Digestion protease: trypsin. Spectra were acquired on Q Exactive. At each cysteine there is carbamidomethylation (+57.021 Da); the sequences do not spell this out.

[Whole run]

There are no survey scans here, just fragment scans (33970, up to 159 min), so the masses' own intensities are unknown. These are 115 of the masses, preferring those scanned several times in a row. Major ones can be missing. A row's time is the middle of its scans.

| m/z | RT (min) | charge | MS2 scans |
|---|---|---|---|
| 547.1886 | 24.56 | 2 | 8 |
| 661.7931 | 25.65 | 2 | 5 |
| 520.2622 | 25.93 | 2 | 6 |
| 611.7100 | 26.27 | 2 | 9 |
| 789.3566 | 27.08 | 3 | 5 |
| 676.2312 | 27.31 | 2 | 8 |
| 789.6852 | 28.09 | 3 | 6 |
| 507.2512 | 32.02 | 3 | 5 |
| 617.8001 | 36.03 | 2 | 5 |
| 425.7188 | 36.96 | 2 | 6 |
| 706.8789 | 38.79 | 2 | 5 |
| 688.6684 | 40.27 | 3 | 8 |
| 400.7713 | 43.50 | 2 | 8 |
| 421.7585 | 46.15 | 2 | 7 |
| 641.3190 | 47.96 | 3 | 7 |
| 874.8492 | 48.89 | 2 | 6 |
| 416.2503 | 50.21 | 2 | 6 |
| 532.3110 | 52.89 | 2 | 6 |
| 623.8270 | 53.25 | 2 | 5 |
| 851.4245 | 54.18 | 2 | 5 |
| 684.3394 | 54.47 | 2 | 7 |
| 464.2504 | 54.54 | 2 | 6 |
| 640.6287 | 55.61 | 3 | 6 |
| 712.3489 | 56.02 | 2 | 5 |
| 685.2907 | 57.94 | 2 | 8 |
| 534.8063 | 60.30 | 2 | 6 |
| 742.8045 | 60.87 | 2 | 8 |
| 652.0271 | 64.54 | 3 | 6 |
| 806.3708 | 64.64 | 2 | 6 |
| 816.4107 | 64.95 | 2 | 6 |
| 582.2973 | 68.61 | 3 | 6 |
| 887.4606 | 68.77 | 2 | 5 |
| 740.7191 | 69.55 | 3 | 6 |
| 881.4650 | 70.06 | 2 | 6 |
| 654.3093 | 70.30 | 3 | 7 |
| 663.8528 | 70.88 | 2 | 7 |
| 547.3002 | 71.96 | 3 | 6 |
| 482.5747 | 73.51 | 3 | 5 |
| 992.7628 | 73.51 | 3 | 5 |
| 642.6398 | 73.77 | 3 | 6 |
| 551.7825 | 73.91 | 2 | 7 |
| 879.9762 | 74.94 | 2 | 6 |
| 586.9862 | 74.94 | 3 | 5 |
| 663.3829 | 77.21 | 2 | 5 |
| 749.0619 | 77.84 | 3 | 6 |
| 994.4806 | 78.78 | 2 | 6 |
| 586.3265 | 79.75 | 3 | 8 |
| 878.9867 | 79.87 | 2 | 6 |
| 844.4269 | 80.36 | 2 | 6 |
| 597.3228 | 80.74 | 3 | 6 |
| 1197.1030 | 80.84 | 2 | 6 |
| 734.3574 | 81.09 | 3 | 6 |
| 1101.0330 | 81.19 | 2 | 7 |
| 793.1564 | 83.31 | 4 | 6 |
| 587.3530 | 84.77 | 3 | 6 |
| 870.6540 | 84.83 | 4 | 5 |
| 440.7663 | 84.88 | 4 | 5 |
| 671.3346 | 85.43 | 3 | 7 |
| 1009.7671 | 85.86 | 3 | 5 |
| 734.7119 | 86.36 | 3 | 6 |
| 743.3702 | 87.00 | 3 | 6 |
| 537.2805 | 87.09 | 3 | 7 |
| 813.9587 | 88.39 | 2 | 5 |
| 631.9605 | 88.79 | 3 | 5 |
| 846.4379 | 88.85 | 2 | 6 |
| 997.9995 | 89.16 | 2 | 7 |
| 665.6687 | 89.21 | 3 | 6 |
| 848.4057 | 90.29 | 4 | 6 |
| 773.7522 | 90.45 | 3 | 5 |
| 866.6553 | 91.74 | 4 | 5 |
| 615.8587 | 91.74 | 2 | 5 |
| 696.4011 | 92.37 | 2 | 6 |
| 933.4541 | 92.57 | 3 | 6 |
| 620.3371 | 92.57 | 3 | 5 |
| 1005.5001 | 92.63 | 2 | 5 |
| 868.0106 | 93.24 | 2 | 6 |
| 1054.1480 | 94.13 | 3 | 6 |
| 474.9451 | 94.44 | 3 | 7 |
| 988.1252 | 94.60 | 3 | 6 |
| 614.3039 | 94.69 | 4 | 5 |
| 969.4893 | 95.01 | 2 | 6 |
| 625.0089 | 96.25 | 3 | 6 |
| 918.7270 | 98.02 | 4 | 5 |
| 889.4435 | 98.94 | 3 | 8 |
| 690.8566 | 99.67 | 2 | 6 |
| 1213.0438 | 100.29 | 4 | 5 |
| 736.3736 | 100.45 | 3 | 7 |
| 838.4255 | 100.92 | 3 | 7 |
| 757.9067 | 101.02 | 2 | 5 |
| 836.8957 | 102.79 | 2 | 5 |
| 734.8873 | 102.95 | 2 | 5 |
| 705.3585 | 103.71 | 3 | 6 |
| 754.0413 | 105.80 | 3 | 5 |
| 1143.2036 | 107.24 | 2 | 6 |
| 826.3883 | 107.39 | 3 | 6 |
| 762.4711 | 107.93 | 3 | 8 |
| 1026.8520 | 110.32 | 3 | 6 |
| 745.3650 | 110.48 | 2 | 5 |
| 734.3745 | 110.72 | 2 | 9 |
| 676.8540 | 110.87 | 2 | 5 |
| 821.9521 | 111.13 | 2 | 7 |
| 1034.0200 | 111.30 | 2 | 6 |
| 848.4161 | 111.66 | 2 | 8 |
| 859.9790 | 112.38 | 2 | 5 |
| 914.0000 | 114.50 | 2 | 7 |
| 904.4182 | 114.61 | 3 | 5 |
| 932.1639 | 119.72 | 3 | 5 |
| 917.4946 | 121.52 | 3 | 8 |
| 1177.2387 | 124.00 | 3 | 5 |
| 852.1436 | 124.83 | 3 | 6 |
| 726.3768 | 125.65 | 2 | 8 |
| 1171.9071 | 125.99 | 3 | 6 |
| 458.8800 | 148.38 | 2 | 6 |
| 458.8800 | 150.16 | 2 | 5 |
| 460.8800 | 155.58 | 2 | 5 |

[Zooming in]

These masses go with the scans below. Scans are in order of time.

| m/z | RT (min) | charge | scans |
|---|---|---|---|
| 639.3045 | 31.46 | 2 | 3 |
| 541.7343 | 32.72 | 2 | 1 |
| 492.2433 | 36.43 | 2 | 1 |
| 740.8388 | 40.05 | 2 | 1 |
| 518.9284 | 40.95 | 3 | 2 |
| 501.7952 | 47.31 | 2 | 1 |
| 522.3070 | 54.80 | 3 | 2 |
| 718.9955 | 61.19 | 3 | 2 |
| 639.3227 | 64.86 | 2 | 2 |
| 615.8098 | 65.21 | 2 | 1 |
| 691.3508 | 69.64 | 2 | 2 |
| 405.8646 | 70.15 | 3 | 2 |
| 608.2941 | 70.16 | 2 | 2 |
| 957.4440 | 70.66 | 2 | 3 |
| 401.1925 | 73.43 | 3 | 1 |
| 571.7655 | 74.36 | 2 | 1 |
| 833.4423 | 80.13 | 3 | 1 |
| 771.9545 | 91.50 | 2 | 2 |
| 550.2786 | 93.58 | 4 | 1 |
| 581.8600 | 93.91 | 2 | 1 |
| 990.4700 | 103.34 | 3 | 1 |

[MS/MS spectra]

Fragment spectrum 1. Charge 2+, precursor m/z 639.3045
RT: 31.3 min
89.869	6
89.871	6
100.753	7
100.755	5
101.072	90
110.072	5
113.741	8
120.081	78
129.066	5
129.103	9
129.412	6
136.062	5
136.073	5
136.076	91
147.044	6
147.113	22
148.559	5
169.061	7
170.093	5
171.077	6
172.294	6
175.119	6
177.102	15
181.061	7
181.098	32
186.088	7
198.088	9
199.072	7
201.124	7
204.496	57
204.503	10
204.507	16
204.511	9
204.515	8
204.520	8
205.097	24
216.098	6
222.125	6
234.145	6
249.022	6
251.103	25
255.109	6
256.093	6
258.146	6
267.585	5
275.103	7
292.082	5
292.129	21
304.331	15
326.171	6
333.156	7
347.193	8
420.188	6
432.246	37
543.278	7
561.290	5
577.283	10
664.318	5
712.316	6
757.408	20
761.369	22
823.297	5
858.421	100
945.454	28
Top hit: FGQSPPSTEAEK
Reliability: 99%
Fragment matches:
* 858.421 = y8
* 101.072 = Q immonium
* 120.081 = F immonium
* 945.454 = y9
* 205.097 = b2
* 761.369 = y7
* 147.113 = y1
* 177.102 = a2
* 577.283 = y5
* 129.103 = y1-H2O
* 347.193 = y3
* 333.156 = b3
* 420.188 = b4
* 258.146 = y2-H2O
* 664.318 = y6

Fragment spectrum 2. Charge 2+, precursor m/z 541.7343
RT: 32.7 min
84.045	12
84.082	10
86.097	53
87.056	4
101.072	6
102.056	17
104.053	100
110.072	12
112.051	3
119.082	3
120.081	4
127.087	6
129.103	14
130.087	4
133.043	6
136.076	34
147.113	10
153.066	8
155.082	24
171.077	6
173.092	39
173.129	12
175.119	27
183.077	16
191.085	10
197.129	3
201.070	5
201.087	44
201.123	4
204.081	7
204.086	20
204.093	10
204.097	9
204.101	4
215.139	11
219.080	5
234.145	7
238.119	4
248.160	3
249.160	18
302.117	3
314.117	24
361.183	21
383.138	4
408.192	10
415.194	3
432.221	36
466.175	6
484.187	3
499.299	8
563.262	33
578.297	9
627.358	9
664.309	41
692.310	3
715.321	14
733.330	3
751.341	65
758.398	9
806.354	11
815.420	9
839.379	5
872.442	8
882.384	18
Top hit: EAMSTMAGER
Reliability: 99%
Fragment matches:
* 104.053 = M immonium
* 751.341 = y7
* 201.087 = b2
* 664.309 = y6
* 173.092 = a2
* 432.221 = y4
* 563.262 = y5
* 175.119 = y1
* 314.117 = b3-H2O
* 361.183 = y3
* 882.384 = y8
* 102.056 = a1
* 183.077 = b2-H2O
* 84.045 = E-H2O immonium
* 191.085 = internal-MS-CO
* 219.080 = internal-MS
* 201.070 = internal-MS-H2O
* 733.330 = y7-H2O
* 415.194 = y4-NH3

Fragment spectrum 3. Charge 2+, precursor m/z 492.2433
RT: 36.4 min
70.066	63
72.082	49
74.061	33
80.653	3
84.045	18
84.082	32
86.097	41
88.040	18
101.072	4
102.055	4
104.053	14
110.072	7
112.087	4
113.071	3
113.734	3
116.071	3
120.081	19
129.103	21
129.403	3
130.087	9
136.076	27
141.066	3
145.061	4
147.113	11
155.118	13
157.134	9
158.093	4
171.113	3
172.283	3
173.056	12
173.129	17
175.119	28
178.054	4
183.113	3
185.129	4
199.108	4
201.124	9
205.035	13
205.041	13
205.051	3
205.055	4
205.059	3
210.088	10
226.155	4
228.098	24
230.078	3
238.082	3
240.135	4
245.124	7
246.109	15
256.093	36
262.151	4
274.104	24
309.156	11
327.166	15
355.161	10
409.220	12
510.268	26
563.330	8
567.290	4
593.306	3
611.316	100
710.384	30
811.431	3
Top hit: DGTVTTFSR
Reliability: 99%
Fragment matches:
* 611.316 = y5
* 72.082 = V immonium
* 256.093 = b3-H2O
* 74.061 = T immonium
* 710.384 = y6
* 175.119 = y1
* 510.268 = y4
* 274.104 = b3
* 120.081 = F immonium
* 88.040 = a1
* 173.129 = internal-TV-CO
* 246.109 = a3
* 409.220 = y3
* 173.056 = b2
* 355.161 = b4-H2O
* 201.124 = internal-TV
* 245.124 = y2-NH3
* 145.061 = a2
* 262.151 = y2
* 158.093 = y1-NH3
* 112.087 = R-NH3 immonium
* 811.431 = y7
* 183.113 = internal-TV-H2O
* 593.306 = y5-H2O

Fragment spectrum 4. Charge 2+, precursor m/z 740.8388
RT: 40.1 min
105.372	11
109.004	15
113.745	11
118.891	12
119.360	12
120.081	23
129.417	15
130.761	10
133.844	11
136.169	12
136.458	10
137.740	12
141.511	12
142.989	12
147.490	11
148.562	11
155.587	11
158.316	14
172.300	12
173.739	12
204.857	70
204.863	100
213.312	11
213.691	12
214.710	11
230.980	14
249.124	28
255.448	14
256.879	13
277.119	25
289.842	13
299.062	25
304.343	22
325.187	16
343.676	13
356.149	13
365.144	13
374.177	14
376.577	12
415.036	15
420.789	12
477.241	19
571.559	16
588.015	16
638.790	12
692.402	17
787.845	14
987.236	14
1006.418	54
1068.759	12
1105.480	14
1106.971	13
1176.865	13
Top hit: EFVVNENGDQSSR
Reliability: 90%
Fragment matches:
* 1006.418 = y9
* 249.124 = a2
* 277.119 = b2
* 120.081 = F immonium
* 477.241 = y4
* 1105.480 = y10

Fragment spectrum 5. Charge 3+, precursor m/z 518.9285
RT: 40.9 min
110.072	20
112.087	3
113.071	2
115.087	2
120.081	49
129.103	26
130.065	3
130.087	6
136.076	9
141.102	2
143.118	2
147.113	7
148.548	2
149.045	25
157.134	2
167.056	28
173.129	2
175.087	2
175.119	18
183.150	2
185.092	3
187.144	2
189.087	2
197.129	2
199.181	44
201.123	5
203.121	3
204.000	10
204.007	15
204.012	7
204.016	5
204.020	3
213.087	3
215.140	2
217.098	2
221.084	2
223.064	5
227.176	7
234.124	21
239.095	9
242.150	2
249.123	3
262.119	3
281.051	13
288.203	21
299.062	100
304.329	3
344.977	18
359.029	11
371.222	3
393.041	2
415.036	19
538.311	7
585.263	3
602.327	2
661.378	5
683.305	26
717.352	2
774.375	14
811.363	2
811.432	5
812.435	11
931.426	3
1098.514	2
Top hit: LIETSSLQPHCNR
Reliability: 90%
Fragment matches:
* 199.181 = a2
* 683.305 = y5
* 110.072 = H immonium
* 175.119 = y1
* 227.176 = b2
* 112.087 = R-NH3 immonium
* 811.363 = y6
* 1098.514 = y9

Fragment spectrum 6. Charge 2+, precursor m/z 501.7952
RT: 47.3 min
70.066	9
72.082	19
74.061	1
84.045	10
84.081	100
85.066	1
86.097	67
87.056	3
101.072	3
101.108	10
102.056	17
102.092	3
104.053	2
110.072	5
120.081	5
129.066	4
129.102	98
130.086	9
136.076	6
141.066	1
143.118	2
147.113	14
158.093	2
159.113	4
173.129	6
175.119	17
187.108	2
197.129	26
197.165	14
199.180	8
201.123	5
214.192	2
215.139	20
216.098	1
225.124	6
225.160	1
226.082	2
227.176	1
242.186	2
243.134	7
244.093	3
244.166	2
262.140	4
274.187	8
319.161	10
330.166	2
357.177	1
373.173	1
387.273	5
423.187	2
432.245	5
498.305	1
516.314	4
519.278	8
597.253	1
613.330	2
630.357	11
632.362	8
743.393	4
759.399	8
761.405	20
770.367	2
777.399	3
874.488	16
Top hit: KIELSLGDK
Reliability: 99%
Fragment matches:
* 84.081 = K-NH3 immonium
* 129.102 = y1-H2O
* 86.097 = L/I immonium
* 761.405 = y7
* 102.056 = E immonium
* 874.488 = y8
* 147.113 = y1
* 84.045 = E-H2O immonium
* 319.161 = y3
* 101.108 = a1
* 130.086 = y1-NH3
* 519.278 = y5
* 632.362 = y6
* 432.245 = y4
* 262.140 = y2
* 743.393 = y7-H2O
* 242.186 = b2
* 214.192 = a2
* 330.166 = internal-ELS
* 225.160 = b2-NH3
* 373.173 = internal-SLGD

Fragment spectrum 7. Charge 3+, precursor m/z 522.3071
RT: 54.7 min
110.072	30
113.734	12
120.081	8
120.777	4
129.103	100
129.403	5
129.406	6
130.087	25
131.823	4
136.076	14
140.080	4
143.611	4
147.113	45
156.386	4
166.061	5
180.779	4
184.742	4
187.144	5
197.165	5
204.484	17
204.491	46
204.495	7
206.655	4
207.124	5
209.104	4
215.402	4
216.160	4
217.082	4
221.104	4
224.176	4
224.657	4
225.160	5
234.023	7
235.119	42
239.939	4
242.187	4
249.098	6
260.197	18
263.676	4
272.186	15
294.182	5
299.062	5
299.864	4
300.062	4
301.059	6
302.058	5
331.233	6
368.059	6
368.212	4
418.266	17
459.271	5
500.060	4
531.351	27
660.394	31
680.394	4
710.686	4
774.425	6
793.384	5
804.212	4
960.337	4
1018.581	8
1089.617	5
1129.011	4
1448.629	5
Top hit: KLPHAGSTLELSALK
Reliability: 99%
Fragment matches:
* 129.103 = y1-H2O
* 147.113 = y1
* 660.394 = y6
* 110.072 = H immonium
* 531.351 = y5
* 130.087 = y1-NH3
* 260.197 = y2
* 418.266 = y4
* 1018.581 = y10
* 331.233 = y3
* 774.425 = b8-H2O
* 1089.617 = y11
* 225.160 = b2-NH3
* 459.271 = b4-NH3
* 242.187 = b2
* 224.176 = b2-H2O

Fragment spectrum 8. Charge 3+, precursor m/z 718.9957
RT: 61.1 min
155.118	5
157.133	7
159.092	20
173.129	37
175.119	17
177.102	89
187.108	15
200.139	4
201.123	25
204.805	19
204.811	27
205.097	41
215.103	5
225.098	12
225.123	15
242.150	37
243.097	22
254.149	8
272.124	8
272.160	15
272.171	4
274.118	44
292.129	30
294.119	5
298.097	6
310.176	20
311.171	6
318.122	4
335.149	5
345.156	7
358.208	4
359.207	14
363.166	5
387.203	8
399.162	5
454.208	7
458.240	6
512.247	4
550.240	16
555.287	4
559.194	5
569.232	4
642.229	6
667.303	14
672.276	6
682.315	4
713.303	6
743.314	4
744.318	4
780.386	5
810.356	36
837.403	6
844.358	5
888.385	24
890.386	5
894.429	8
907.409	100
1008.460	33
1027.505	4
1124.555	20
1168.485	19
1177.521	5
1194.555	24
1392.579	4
Top hit: GFSIAISSSHCTPPYTNCR
Reliability: 99%
Fragment matches:
* 907.409 = y7
* 177.102 = a2
* 274.118 = b3-H2O
* 205.097 = b2
* 173.129 = internal-SI-CO
* 810.356 = y6
* 1008.460 = y8
* 292.129 = b3
* 201.123 = internal-SI
* 1168.485 = y9
* 175.119 = y1
* 550.240 = y4
* 272.160 = internal-SIA
* 225.098 = y3(2+)
* 254.149 = internal-SIA-H2O
* 387.203 = b4-H2O
* 454.208 = y7(2+)
* 458.240 = b5-H2O
* 298.097 = internal-HC
* 713.303 = y5
* 399.162 = internal-SSSH
* 890.386 = y7-NH3
* 335.149 = y2
* 1392.579 = y11
* 318.122 = y2-NH3

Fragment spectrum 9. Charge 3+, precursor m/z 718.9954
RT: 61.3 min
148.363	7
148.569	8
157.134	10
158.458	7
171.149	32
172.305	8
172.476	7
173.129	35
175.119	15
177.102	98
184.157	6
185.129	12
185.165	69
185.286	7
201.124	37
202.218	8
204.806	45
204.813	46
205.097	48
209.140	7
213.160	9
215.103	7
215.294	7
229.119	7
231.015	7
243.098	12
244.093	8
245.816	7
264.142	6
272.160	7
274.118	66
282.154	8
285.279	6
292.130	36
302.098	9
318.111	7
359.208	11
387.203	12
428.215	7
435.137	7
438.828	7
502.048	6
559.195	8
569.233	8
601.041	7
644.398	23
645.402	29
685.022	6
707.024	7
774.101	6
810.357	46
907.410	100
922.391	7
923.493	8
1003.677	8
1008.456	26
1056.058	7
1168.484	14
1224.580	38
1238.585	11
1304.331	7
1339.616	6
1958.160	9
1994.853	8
The same precursor as scan 8 and at about the same time. Recurring here: that scan's b2, b3, y1, y6, y7, y8 and y9.
Top hit: GFSIAISSSHCTPPYTNCR
Reliability: 90%
Fragment matches:
* 907.410 = y7
* 177.102 = a2
* 274.118 = b3-H2O
* 205.097 = b2
* 810.357 = y6
* 292.130 = b3
* 1008.456 = y8
* 175.119 = y1
* 1168.484 = y9
* 387.203 = b4-H2O
* 272.160 = internal-SIA

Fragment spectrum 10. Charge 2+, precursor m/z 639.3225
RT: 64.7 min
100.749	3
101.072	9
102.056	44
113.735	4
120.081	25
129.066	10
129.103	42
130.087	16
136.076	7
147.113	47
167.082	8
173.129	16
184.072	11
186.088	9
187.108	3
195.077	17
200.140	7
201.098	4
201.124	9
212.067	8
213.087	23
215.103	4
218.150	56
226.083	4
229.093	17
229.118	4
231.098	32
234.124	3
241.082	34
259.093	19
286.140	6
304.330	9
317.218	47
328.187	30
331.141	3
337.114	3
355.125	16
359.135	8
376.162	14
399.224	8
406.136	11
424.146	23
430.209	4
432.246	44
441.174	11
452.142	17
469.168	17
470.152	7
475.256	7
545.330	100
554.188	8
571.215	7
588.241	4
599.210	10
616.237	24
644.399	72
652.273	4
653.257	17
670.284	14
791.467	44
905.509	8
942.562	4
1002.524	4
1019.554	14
Top hit: EENNFVLDVAK
Reliability: 99%
Fragment matches:
* 545.330 = y5
* 644.399 = y6
* 218.150 = y2
* 147.113 = y1
* 317.218 = y3
* 432.246 = y4
* 791.467 = y7
* 102.056 = a1
* 129.103 = y1-H2O
* 241.082 = b2-H2O
* 231.098 = a2
* 328.187 = internal-VLD
* 120.081 = F immonium
* 616.237 = b5-H2O
* 259.093 = b2
* 229.093 = internal-NN
* 469.168 = b4-H2O
* 355.125 = b3-H2O
* 130.087 = y1-NH3
* 376.162 = internal-NNF
* 1019.554 = y9
* 201.124 = y2-NH3
* 399.224 = internal-LDVA
* 905.509 = y8
* 470.152 = b4-NH3
* 200.140 = y2-H2O
* 475.256 = internal-FVLD
* 286.140 = internal-DVA
* 1002.524 = y9-NH3
* 215.103 = internal-DV
* 229.118 = internal-LD
* 201.098 = internal-NN-CO
* 187.108 = internal-DV-CO

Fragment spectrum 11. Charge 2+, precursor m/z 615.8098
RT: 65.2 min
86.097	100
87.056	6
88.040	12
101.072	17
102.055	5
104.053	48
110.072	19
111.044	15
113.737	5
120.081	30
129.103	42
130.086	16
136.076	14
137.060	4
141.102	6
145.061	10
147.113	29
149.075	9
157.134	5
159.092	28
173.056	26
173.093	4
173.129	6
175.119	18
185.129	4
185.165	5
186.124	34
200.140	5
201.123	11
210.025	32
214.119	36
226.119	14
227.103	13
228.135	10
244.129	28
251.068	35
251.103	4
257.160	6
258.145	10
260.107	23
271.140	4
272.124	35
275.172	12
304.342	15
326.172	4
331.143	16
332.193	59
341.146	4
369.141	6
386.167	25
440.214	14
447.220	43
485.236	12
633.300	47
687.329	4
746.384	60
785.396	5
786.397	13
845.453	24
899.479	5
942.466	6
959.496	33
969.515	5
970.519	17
Top hit: DGVNVLWDGQK
Reliability: 99%
Fragment matches:
* 86.097 = L/I immonium
* 746.384 = y6
* 332.193 = y3
* 633.300 = y5
* 447.220 = y4
* 129.103 = y1-H2O
* 214.119 = internal-VN
* 272.124 = b3
* 186.124 = internal-VN-CO
* 959.496 = y8
* 147.113 = y1
* 159.092 = W immonium
* 244.129 = a3
* 173.056 = b2
* 386.167 = b4
* 845.453 = y7
* 101.072 = Q immonium
* 130.086 = y1-NH3
* 485.236 = b5
* 88.040 = a1
* 275.172 = y2
* 145.061 = a2
* 258.145 = y2-NH3
* 369.141 = b4-NH3
* 942.466 = y8-NH3
* 87.056 = N immonium
* 257.160 = y2-H2O
* 271.140 = internal-GVN

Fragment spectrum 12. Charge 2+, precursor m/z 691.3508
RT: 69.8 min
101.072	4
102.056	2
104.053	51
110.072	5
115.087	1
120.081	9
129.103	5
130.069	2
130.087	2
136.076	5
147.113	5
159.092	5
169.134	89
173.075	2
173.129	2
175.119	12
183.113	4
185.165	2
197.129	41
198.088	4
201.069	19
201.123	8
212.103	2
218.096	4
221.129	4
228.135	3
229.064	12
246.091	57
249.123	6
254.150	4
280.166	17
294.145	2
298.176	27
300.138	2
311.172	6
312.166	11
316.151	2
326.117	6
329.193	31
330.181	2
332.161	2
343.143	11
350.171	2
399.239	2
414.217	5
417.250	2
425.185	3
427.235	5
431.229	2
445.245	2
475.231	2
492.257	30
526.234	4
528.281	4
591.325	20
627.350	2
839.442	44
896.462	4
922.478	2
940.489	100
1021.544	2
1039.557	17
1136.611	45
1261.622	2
Top hit: MNPVTFTVYPGR
Reliability: 99%
Fragment matches:
* 940.489 = y8
* 169.134 = internal-PV-CO
* 246.091 = b2
* 104.053 = M immonium
* 1136.611 = y10
* 839.442 = y7
* 197.129 = internal-PV
* 329.193 = y3
* 492.257 = y4
* 298.176 = internal-PVT
* 591.325 = y5
* 280.166 = internal-PVT-H2O
* 1039.557 = y9
* 175.119 = y1
* 229.064 = b2-NH3
* 312.166 = y3-NH3
* 343.143 = b3
* 120.081 = F immonium
* 201.123 = internal-VT
* 311.172 = internal-NPV
* 249.123 = internal-TF
* 326.117 = b3-NH3
* 136.076 = Y immonium
* 218.096 = a2
* 526.234 = b5-NH3
* 221.129 = internal-TF-CO
* 183.113 = internal-VT-H2O
* 425.185 = b4-NH3
* 173.129 = internal-VT-CO
* 350.171 = internal-TFT
* 212.103 = internal-NP
* 475.231 = y4-NH3
* 332.161 = internal-TFT-H2O
* 922.478 = y8-H2O
* 445.245 = internal-PVTF
* 1021.544 = y9-H2O

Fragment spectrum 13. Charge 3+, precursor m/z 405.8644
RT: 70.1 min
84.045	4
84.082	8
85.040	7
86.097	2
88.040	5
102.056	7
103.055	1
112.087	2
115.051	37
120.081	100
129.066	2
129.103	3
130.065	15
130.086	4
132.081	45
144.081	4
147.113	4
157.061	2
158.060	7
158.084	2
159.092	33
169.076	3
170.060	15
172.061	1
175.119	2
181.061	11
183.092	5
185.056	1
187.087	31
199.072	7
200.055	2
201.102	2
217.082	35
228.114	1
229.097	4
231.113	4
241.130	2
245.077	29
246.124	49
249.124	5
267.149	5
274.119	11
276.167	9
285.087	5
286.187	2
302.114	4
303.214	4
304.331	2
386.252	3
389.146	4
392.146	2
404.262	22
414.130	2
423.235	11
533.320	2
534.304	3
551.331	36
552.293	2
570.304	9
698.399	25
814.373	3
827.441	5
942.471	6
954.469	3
Top hit: not identified

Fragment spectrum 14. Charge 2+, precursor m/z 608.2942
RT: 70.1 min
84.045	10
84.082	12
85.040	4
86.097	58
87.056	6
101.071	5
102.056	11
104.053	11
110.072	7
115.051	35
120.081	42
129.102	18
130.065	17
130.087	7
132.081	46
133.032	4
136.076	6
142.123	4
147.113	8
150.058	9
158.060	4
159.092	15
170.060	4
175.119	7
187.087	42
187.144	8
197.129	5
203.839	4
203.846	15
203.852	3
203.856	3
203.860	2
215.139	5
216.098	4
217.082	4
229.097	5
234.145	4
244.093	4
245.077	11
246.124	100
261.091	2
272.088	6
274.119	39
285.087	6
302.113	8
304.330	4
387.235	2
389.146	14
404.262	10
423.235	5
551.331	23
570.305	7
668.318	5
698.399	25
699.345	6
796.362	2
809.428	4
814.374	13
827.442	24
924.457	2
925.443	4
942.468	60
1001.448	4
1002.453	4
Top hit: no peptide assigned

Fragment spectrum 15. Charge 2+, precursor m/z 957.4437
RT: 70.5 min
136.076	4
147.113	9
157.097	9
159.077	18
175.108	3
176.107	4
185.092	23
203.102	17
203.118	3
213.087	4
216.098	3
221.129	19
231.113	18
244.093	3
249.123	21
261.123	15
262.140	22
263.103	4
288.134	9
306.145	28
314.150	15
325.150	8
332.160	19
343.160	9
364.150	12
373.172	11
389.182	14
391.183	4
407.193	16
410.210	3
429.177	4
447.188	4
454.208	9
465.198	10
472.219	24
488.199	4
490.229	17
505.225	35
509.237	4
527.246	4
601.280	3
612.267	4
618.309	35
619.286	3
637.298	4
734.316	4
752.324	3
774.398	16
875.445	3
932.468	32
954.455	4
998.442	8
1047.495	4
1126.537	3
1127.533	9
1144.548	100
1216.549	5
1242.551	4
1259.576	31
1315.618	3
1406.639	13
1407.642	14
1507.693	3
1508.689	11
Top hit: SAFTTFDPDGTGVINEDK
Reliability: 99%
Fragment matches:
* 1144.548 = y11
* 618.309 = y5
* 505.225 = y4
* 932.468 = y9
* 1259.576 = y12
* 306.145 = b3
* 185.092 = internal-DP-CO
* 262.140 = y2
* 249.123 = internal-FT
* 221.129 = internal-FT-CO
* 231.113 = internal-FT-H2O
* 159.077 = b2
* 490.229 = b5-H2O
* 203.102 = internal-TT
* 774.398 = y7
* 407.193 = b4
* 389.182 = b4-H2O
* 1407.642 = y13 M+1
* 1406.639 = y13
* 364.150 = internal-TFD
* 373.172 = y3-H2O
* 465.198 = internal-TTFD
* 288.134 = b3-H2O
* 147.113 = y1
* 157.097 = internal-GV
* 488.199 = y4-NH3
* 527.246 = internal-PDGTGV
* 263.103 = internal-FD
* 1242.551 = y12-NH3
* 213.087 = internal-DP
* 1047.495 = y10
* 637.298 = b6-H2O
* 391.183 = y3
* 875.445 = y8
* 1126.537 = y11-H2O
* 601.280 = y5-NH3
* 752.324 = b7-H2O
* 244.093 = internal-NE
* 1507.693 = y14
* 175.108 = internal-TT-CO
* 216.098 = internal-GTG

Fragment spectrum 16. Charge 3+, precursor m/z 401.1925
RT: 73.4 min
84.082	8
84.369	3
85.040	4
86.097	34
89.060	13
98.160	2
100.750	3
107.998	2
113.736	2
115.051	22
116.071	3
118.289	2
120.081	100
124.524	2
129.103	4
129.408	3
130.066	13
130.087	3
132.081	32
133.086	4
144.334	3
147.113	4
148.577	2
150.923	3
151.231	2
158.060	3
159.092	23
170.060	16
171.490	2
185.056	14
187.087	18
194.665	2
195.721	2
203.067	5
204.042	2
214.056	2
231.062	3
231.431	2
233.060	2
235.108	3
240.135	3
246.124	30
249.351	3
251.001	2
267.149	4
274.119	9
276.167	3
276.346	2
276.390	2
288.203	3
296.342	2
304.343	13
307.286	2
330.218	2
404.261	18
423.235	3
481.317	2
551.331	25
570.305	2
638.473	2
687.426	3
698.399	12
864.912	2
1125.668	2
Top hit: SWDDFFTRK
Reliability: 98%
Fragment matches:
* 120.081 = F immonium
* 246.124 = a2
* 551.331 = y4
* 159.092 = W immonium
* 404.261 = y3
* 698.399 = y5
* 274.119 = b2
* 84.082 = K-NH3 immonium
* 203.067 = internal-DD-CO
* 147.113 = y1
* 129.103 = y1-H2O
* 130.087 = y1-NH3
* 231.062 = internal-DD
* 276.167 = y4(2+)

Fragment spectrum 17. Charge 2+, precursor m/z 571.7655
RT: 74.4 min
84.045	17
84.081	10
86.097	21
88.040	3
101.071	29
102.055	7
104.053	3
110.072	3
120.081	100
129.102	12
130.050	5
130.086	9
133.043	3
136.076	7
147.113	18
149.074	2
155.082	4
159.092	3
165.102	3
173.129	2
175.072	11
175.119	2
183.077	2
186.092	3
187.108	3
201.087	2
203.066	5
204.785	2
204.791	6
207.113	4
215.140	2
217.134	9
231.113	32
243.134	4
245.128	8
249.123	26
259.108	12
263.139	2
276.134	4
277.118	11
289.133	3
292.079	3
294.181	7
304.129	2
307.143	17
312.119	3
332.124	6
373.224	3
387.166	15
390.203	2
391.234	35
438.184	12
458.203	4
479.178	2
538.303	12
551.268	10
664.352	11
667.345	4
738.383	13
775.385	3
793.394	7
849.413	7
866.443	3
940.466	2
Top hit: DSFELLMCK
Reliability: 99%
Fragment matches:
* 120.081 = F immonium
* 86.097 = L/I immonium
* 147.113 = y1
* 307.143 = y2
* 84.045 = E-H2O immonium
* 438.184 = y3
* 129.102 = y1-H2O
* 664.352 = y5
* 175.072 = a2
* 84.081 = K-NH3 immonium
* 551.268 = y4
* 130.086 = y1-NH3
* 102.055 = E immonium
* 793.394 = y6
* 332.124 = b3-H2O
* 203.066 = b2
* 243.134 = internal-EL
* 276.134 = y4(2+)
* 292.079 = internal-MC
* 133.043 = C(cam) immonium
* 289.133 = y2-H2O
* 104.053 = M immonium
* 775.385 = y6-H2O
* 88.040 = a1
* 390.203 = internal-FEL
* 479.178 = b4
* 940.466 = y7
* 215.140 = internal-EL-CO
Likely co-fragmented peptide: EFQAEFPFK, charge 2, m/z 571.78; its peaks: b2 277.118, y2 294.181, y3 391.234, y4 538.303, y5 667.345, y6 738.383, y7 866.443

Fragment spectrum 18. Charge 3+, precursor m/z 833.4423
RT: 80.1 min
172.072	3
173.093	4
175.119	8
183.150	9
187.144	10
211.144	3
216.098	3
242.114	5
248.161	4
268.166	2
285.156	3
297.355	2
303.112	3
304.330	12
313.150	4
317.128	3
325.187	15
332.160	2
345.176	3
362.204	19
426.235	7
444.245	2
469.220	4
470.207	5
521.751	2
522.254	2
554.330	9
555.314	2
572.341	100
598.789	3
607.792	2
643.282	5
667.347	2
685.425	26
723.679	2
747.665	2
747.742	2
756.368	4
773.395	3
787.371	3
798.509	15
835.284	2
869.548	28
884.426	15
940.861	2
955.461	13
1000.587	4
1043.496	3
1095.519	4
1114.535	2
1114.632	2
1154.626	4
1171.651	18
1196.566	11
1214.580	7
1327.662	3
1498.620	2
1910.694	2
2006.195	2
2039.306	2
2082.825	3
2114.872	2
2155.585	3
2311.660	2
Top hit: PAYHSSLQASATIGNMALLPINTK
Reliability: 99%
Fragment matches:
* 572.341 = y5
* 869.548 = y8
* 685.425 = y6
* 362.204 = y3
* 1171.651 = y11
* 798.509 = y7
* 325.187 = internal-PIN
* 884.426 = b8
* 955.461 = b9
* 1196.566 = b12-H2O
* 554.330 = y5-H2O
* 183.150 = internal-LP-CO
* 1214.580 = b12
* 426.235 = internal-PINT
* 643.282 = b6
* 1095.519 = b11-H2O
* 469.220 = b4
* 756.368 = b7
* 173.093 = y3-NH3(2+)
* 1154.626 = y11-NH3
* 248.161 = y2
* 1000.587 = y9
* 285.156 = internal-IGN
* 303.112 = internal-GNM
* 598.789 = b12-H2O(2+)
* 211.144 = internal-LP
* 345.176 = y3-NH3
* 172.072 = internal-GN
* 317.128 = internal-NMA
* 1327.662 = b13
* 216.098 = internal-NT
* 522.254 = b10(2+) M+1
* 555.314 = y5-NH3
* 1114.632 = y10
* 332.160 = b3
* 521.751 = b10(2+)
* 607.792 = b12(2+)

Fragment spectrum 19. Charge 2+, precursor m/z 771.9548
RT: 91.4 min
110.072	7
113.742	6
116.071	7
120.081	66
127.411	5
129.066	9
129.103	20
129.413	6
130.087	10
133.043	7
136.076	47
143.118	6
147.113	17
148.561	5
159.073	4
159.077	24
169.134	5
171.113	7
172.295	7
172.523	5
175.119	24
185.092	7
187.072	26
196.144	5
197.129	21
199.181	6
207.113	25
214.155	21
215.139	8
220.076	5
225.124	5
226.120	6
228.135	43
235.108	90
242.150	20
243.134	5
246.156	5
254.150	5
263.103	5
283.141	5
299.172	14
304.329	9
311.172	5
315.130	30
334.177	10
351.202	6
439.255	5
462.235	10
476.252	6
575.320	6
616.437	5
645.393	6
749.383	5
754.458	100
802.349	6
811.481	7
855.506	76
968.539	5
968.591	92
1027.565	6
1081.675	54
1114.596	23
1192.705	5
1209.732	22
Top hit: YAVQLLTPANLLAR
Reliability: 99%
Fragment matches:
* 754.458 = y7
* 968.591 = y9
* 235.108 = b2
* 855.506 = y8
* 1081.675 = y10
* 136.076 = Y immonium
* 228.135 = internal-VQ
* 207.113 = a2
* 175.119 = y1
* 1209.732 = y11
* 214.155 = internal-QL-CO
* 197.129 = internal-LT-H2O
* 242.150 = internal-QL
* 299.172 = internal-AVQ
* 334.177 = b3
* 462.235 = b4
* 215.139 = internal-LT
* 171.113 = internal-AV
* 143.118 = internal-AV-CO
* 575.320 = b5
* 246.156 = y2
* 1192.705 = y11-NH3
* 283.141 = internal-PAN

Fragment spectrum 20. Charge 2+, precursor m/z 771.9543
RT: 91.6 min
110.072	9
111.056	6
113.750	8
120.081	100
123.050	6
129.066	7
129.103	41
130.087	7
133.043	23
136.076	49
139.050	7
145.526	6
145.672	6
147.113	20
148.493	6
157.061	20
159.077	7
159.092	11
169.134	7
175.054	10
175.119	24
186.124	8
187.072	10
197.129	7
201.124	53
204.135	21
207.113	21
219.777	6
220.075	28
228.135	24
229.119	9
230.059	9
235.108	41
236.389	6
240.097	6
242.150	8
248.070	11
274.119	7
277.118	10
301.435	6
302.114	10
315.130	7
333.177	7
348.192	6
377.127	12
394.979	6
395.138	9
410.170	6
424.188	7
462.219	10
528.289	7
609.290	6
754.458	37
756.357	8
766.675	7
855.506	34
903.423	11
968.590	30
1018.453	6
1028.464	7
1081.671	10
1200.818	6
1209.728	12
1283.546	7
Same precursor as scan 19 and at about the same time. The peaks in common include scan 19's b2, y1, y7, y8, y9, y10 and y11.
Top hit: YAVQLLTPANLLAR
Reliability: 99%
Fragment matches:
* 136.076 = Y immonium
* 235.108 = b2
* 754.458 = y7
* 855.506 = y8
* 968.590 = y9
* 175.119 = y1
* 207.113 = a2
* 1209.728 = y11
* 1081.671 = y10

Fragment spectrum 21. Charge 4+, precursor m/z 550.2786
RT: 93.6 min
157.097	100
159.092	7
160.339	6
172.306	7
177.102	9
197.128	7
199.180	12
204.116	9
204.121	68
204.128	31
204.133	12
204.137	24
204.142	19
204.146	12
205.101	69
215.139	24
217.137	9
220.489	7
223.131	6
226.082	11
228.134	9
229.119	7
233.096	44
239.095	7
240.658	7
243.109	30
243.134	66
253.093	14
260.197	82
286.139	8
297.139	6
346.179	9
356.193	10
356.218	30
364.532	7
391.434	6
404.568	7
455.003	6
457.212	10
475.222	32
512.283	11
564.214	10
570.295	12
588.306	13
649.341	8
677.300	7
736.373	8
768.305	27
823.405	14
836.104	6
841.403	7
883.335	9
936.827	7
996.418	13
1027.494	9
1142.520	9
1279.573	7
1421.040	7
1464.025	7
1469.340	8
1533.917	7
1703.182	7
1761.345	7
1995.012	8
Top hit: TMLELLNQLDGFSSHHDIK
Reliability: 99%
Fragment matches:
* 260.197 = y2
* 205.101 = a2
* 233.096 = b2
* 475.222 = b4
* 356.218 = internal-LEL
* 823.405 = y7
* 588.306 = b5
* 570.295 = b5-H2O
* 512.283 = y4
* 356.193 = internal-LNQ
* 457.212 = b4-H2O
* 1142.520 = y10
* 1027.494 = y9
* 346.179 = b3
* 649.341 = y5
* 736.373 = y6
* 286.139 = internal-LDG

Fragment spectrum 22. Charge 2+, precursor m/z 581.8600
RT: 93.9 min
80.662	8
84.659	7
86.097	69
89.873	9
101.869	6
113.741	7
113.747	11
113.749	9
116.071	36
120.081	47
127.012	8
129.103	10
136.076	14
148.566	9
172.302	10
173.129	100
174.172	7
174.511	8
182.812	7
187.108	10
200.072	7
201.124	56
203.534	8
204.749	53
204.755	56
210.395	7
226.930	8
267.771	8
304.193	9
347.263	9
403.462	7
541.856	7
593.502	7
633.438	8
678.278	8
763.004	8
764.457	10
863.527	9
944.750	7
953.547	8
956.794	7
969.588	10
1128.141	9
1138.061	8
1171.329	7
Top hit: no confident match

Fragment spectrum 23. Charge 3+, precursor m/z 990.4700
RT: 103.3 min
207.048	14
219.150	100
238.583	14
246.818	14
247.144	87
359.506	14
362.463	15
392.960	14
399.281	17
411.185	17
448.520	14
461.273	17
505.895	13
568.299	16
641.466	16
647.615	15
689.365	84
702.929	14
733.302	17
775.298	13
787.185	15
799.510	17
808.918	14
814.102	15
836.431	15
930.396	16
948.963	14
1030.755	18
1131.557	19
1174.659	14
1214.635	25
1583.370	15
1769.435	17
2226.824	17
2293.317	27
Top hit: FVVN[+0.9840]DEDMFGEPNFIGHAIFPMNSLK
Reliability: 25%
Alternatives: FVVNDEDMFGEPN[+0.9840]FIGHAIFPMNSLK, probability 20%; FVVNDEDMFGEPNFIGHAIFPMNSLK via the M+1 peak, probability 15%
Fragment matches (top candidate):
* 219.150 = a2
* 247.144 = b2
* 689.365 = y6
* 1214.635 = y11
* 461.273 = y4
* 836.431 = y7

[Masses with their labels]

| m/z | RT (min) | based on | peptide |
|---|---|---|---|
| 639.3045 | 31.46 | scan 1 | FGQSPPSTEAEK |
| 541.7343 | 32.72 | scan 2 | EAMSTMAGER |
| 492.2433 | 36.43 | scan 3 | DGTVTTFSR |
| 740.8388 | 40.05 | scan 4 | EFVVNENGDQSSR |
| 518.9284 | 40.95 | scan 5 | LIETSSLQPHCNR |
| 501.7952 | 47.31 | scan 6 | KIELSLGDK |
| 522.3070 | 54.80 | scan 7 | KLPHAGSTLELSALK |
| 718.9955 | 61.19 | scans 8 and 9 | GFSIAISSSHCTPPYTNCR |
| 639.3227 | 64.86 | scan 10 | EENNFVLDVAK |
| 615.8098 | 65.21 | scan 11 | DGVNVLWDGQK |
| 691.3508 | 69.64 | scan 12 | MNPVTFTVYPGR |
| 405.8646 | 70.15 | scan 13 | unlabelled |
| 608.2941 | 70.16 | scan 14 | unlabelled |
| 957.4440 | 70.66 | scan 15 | SAFTTFDPDGTGVINEDK |
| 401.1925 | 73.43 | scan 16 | SWDDFFTRK |
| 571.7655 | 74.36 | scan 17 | DSFELLMCK |
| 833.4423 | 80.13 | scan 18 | PAYHSSLQASATIGNMALLPINTK |
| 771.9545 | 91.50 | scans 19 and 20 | YAVQLLTPANLLAR |
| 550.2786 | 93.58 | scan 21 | TMLELLNQLDGFSSHHDIK |
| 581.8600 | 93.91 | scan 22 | unlabelled |
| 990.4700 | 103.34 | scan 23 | FVVN[+0.9840]DEDMFGEPNFIGHAIFPMNSLK (only a guess) |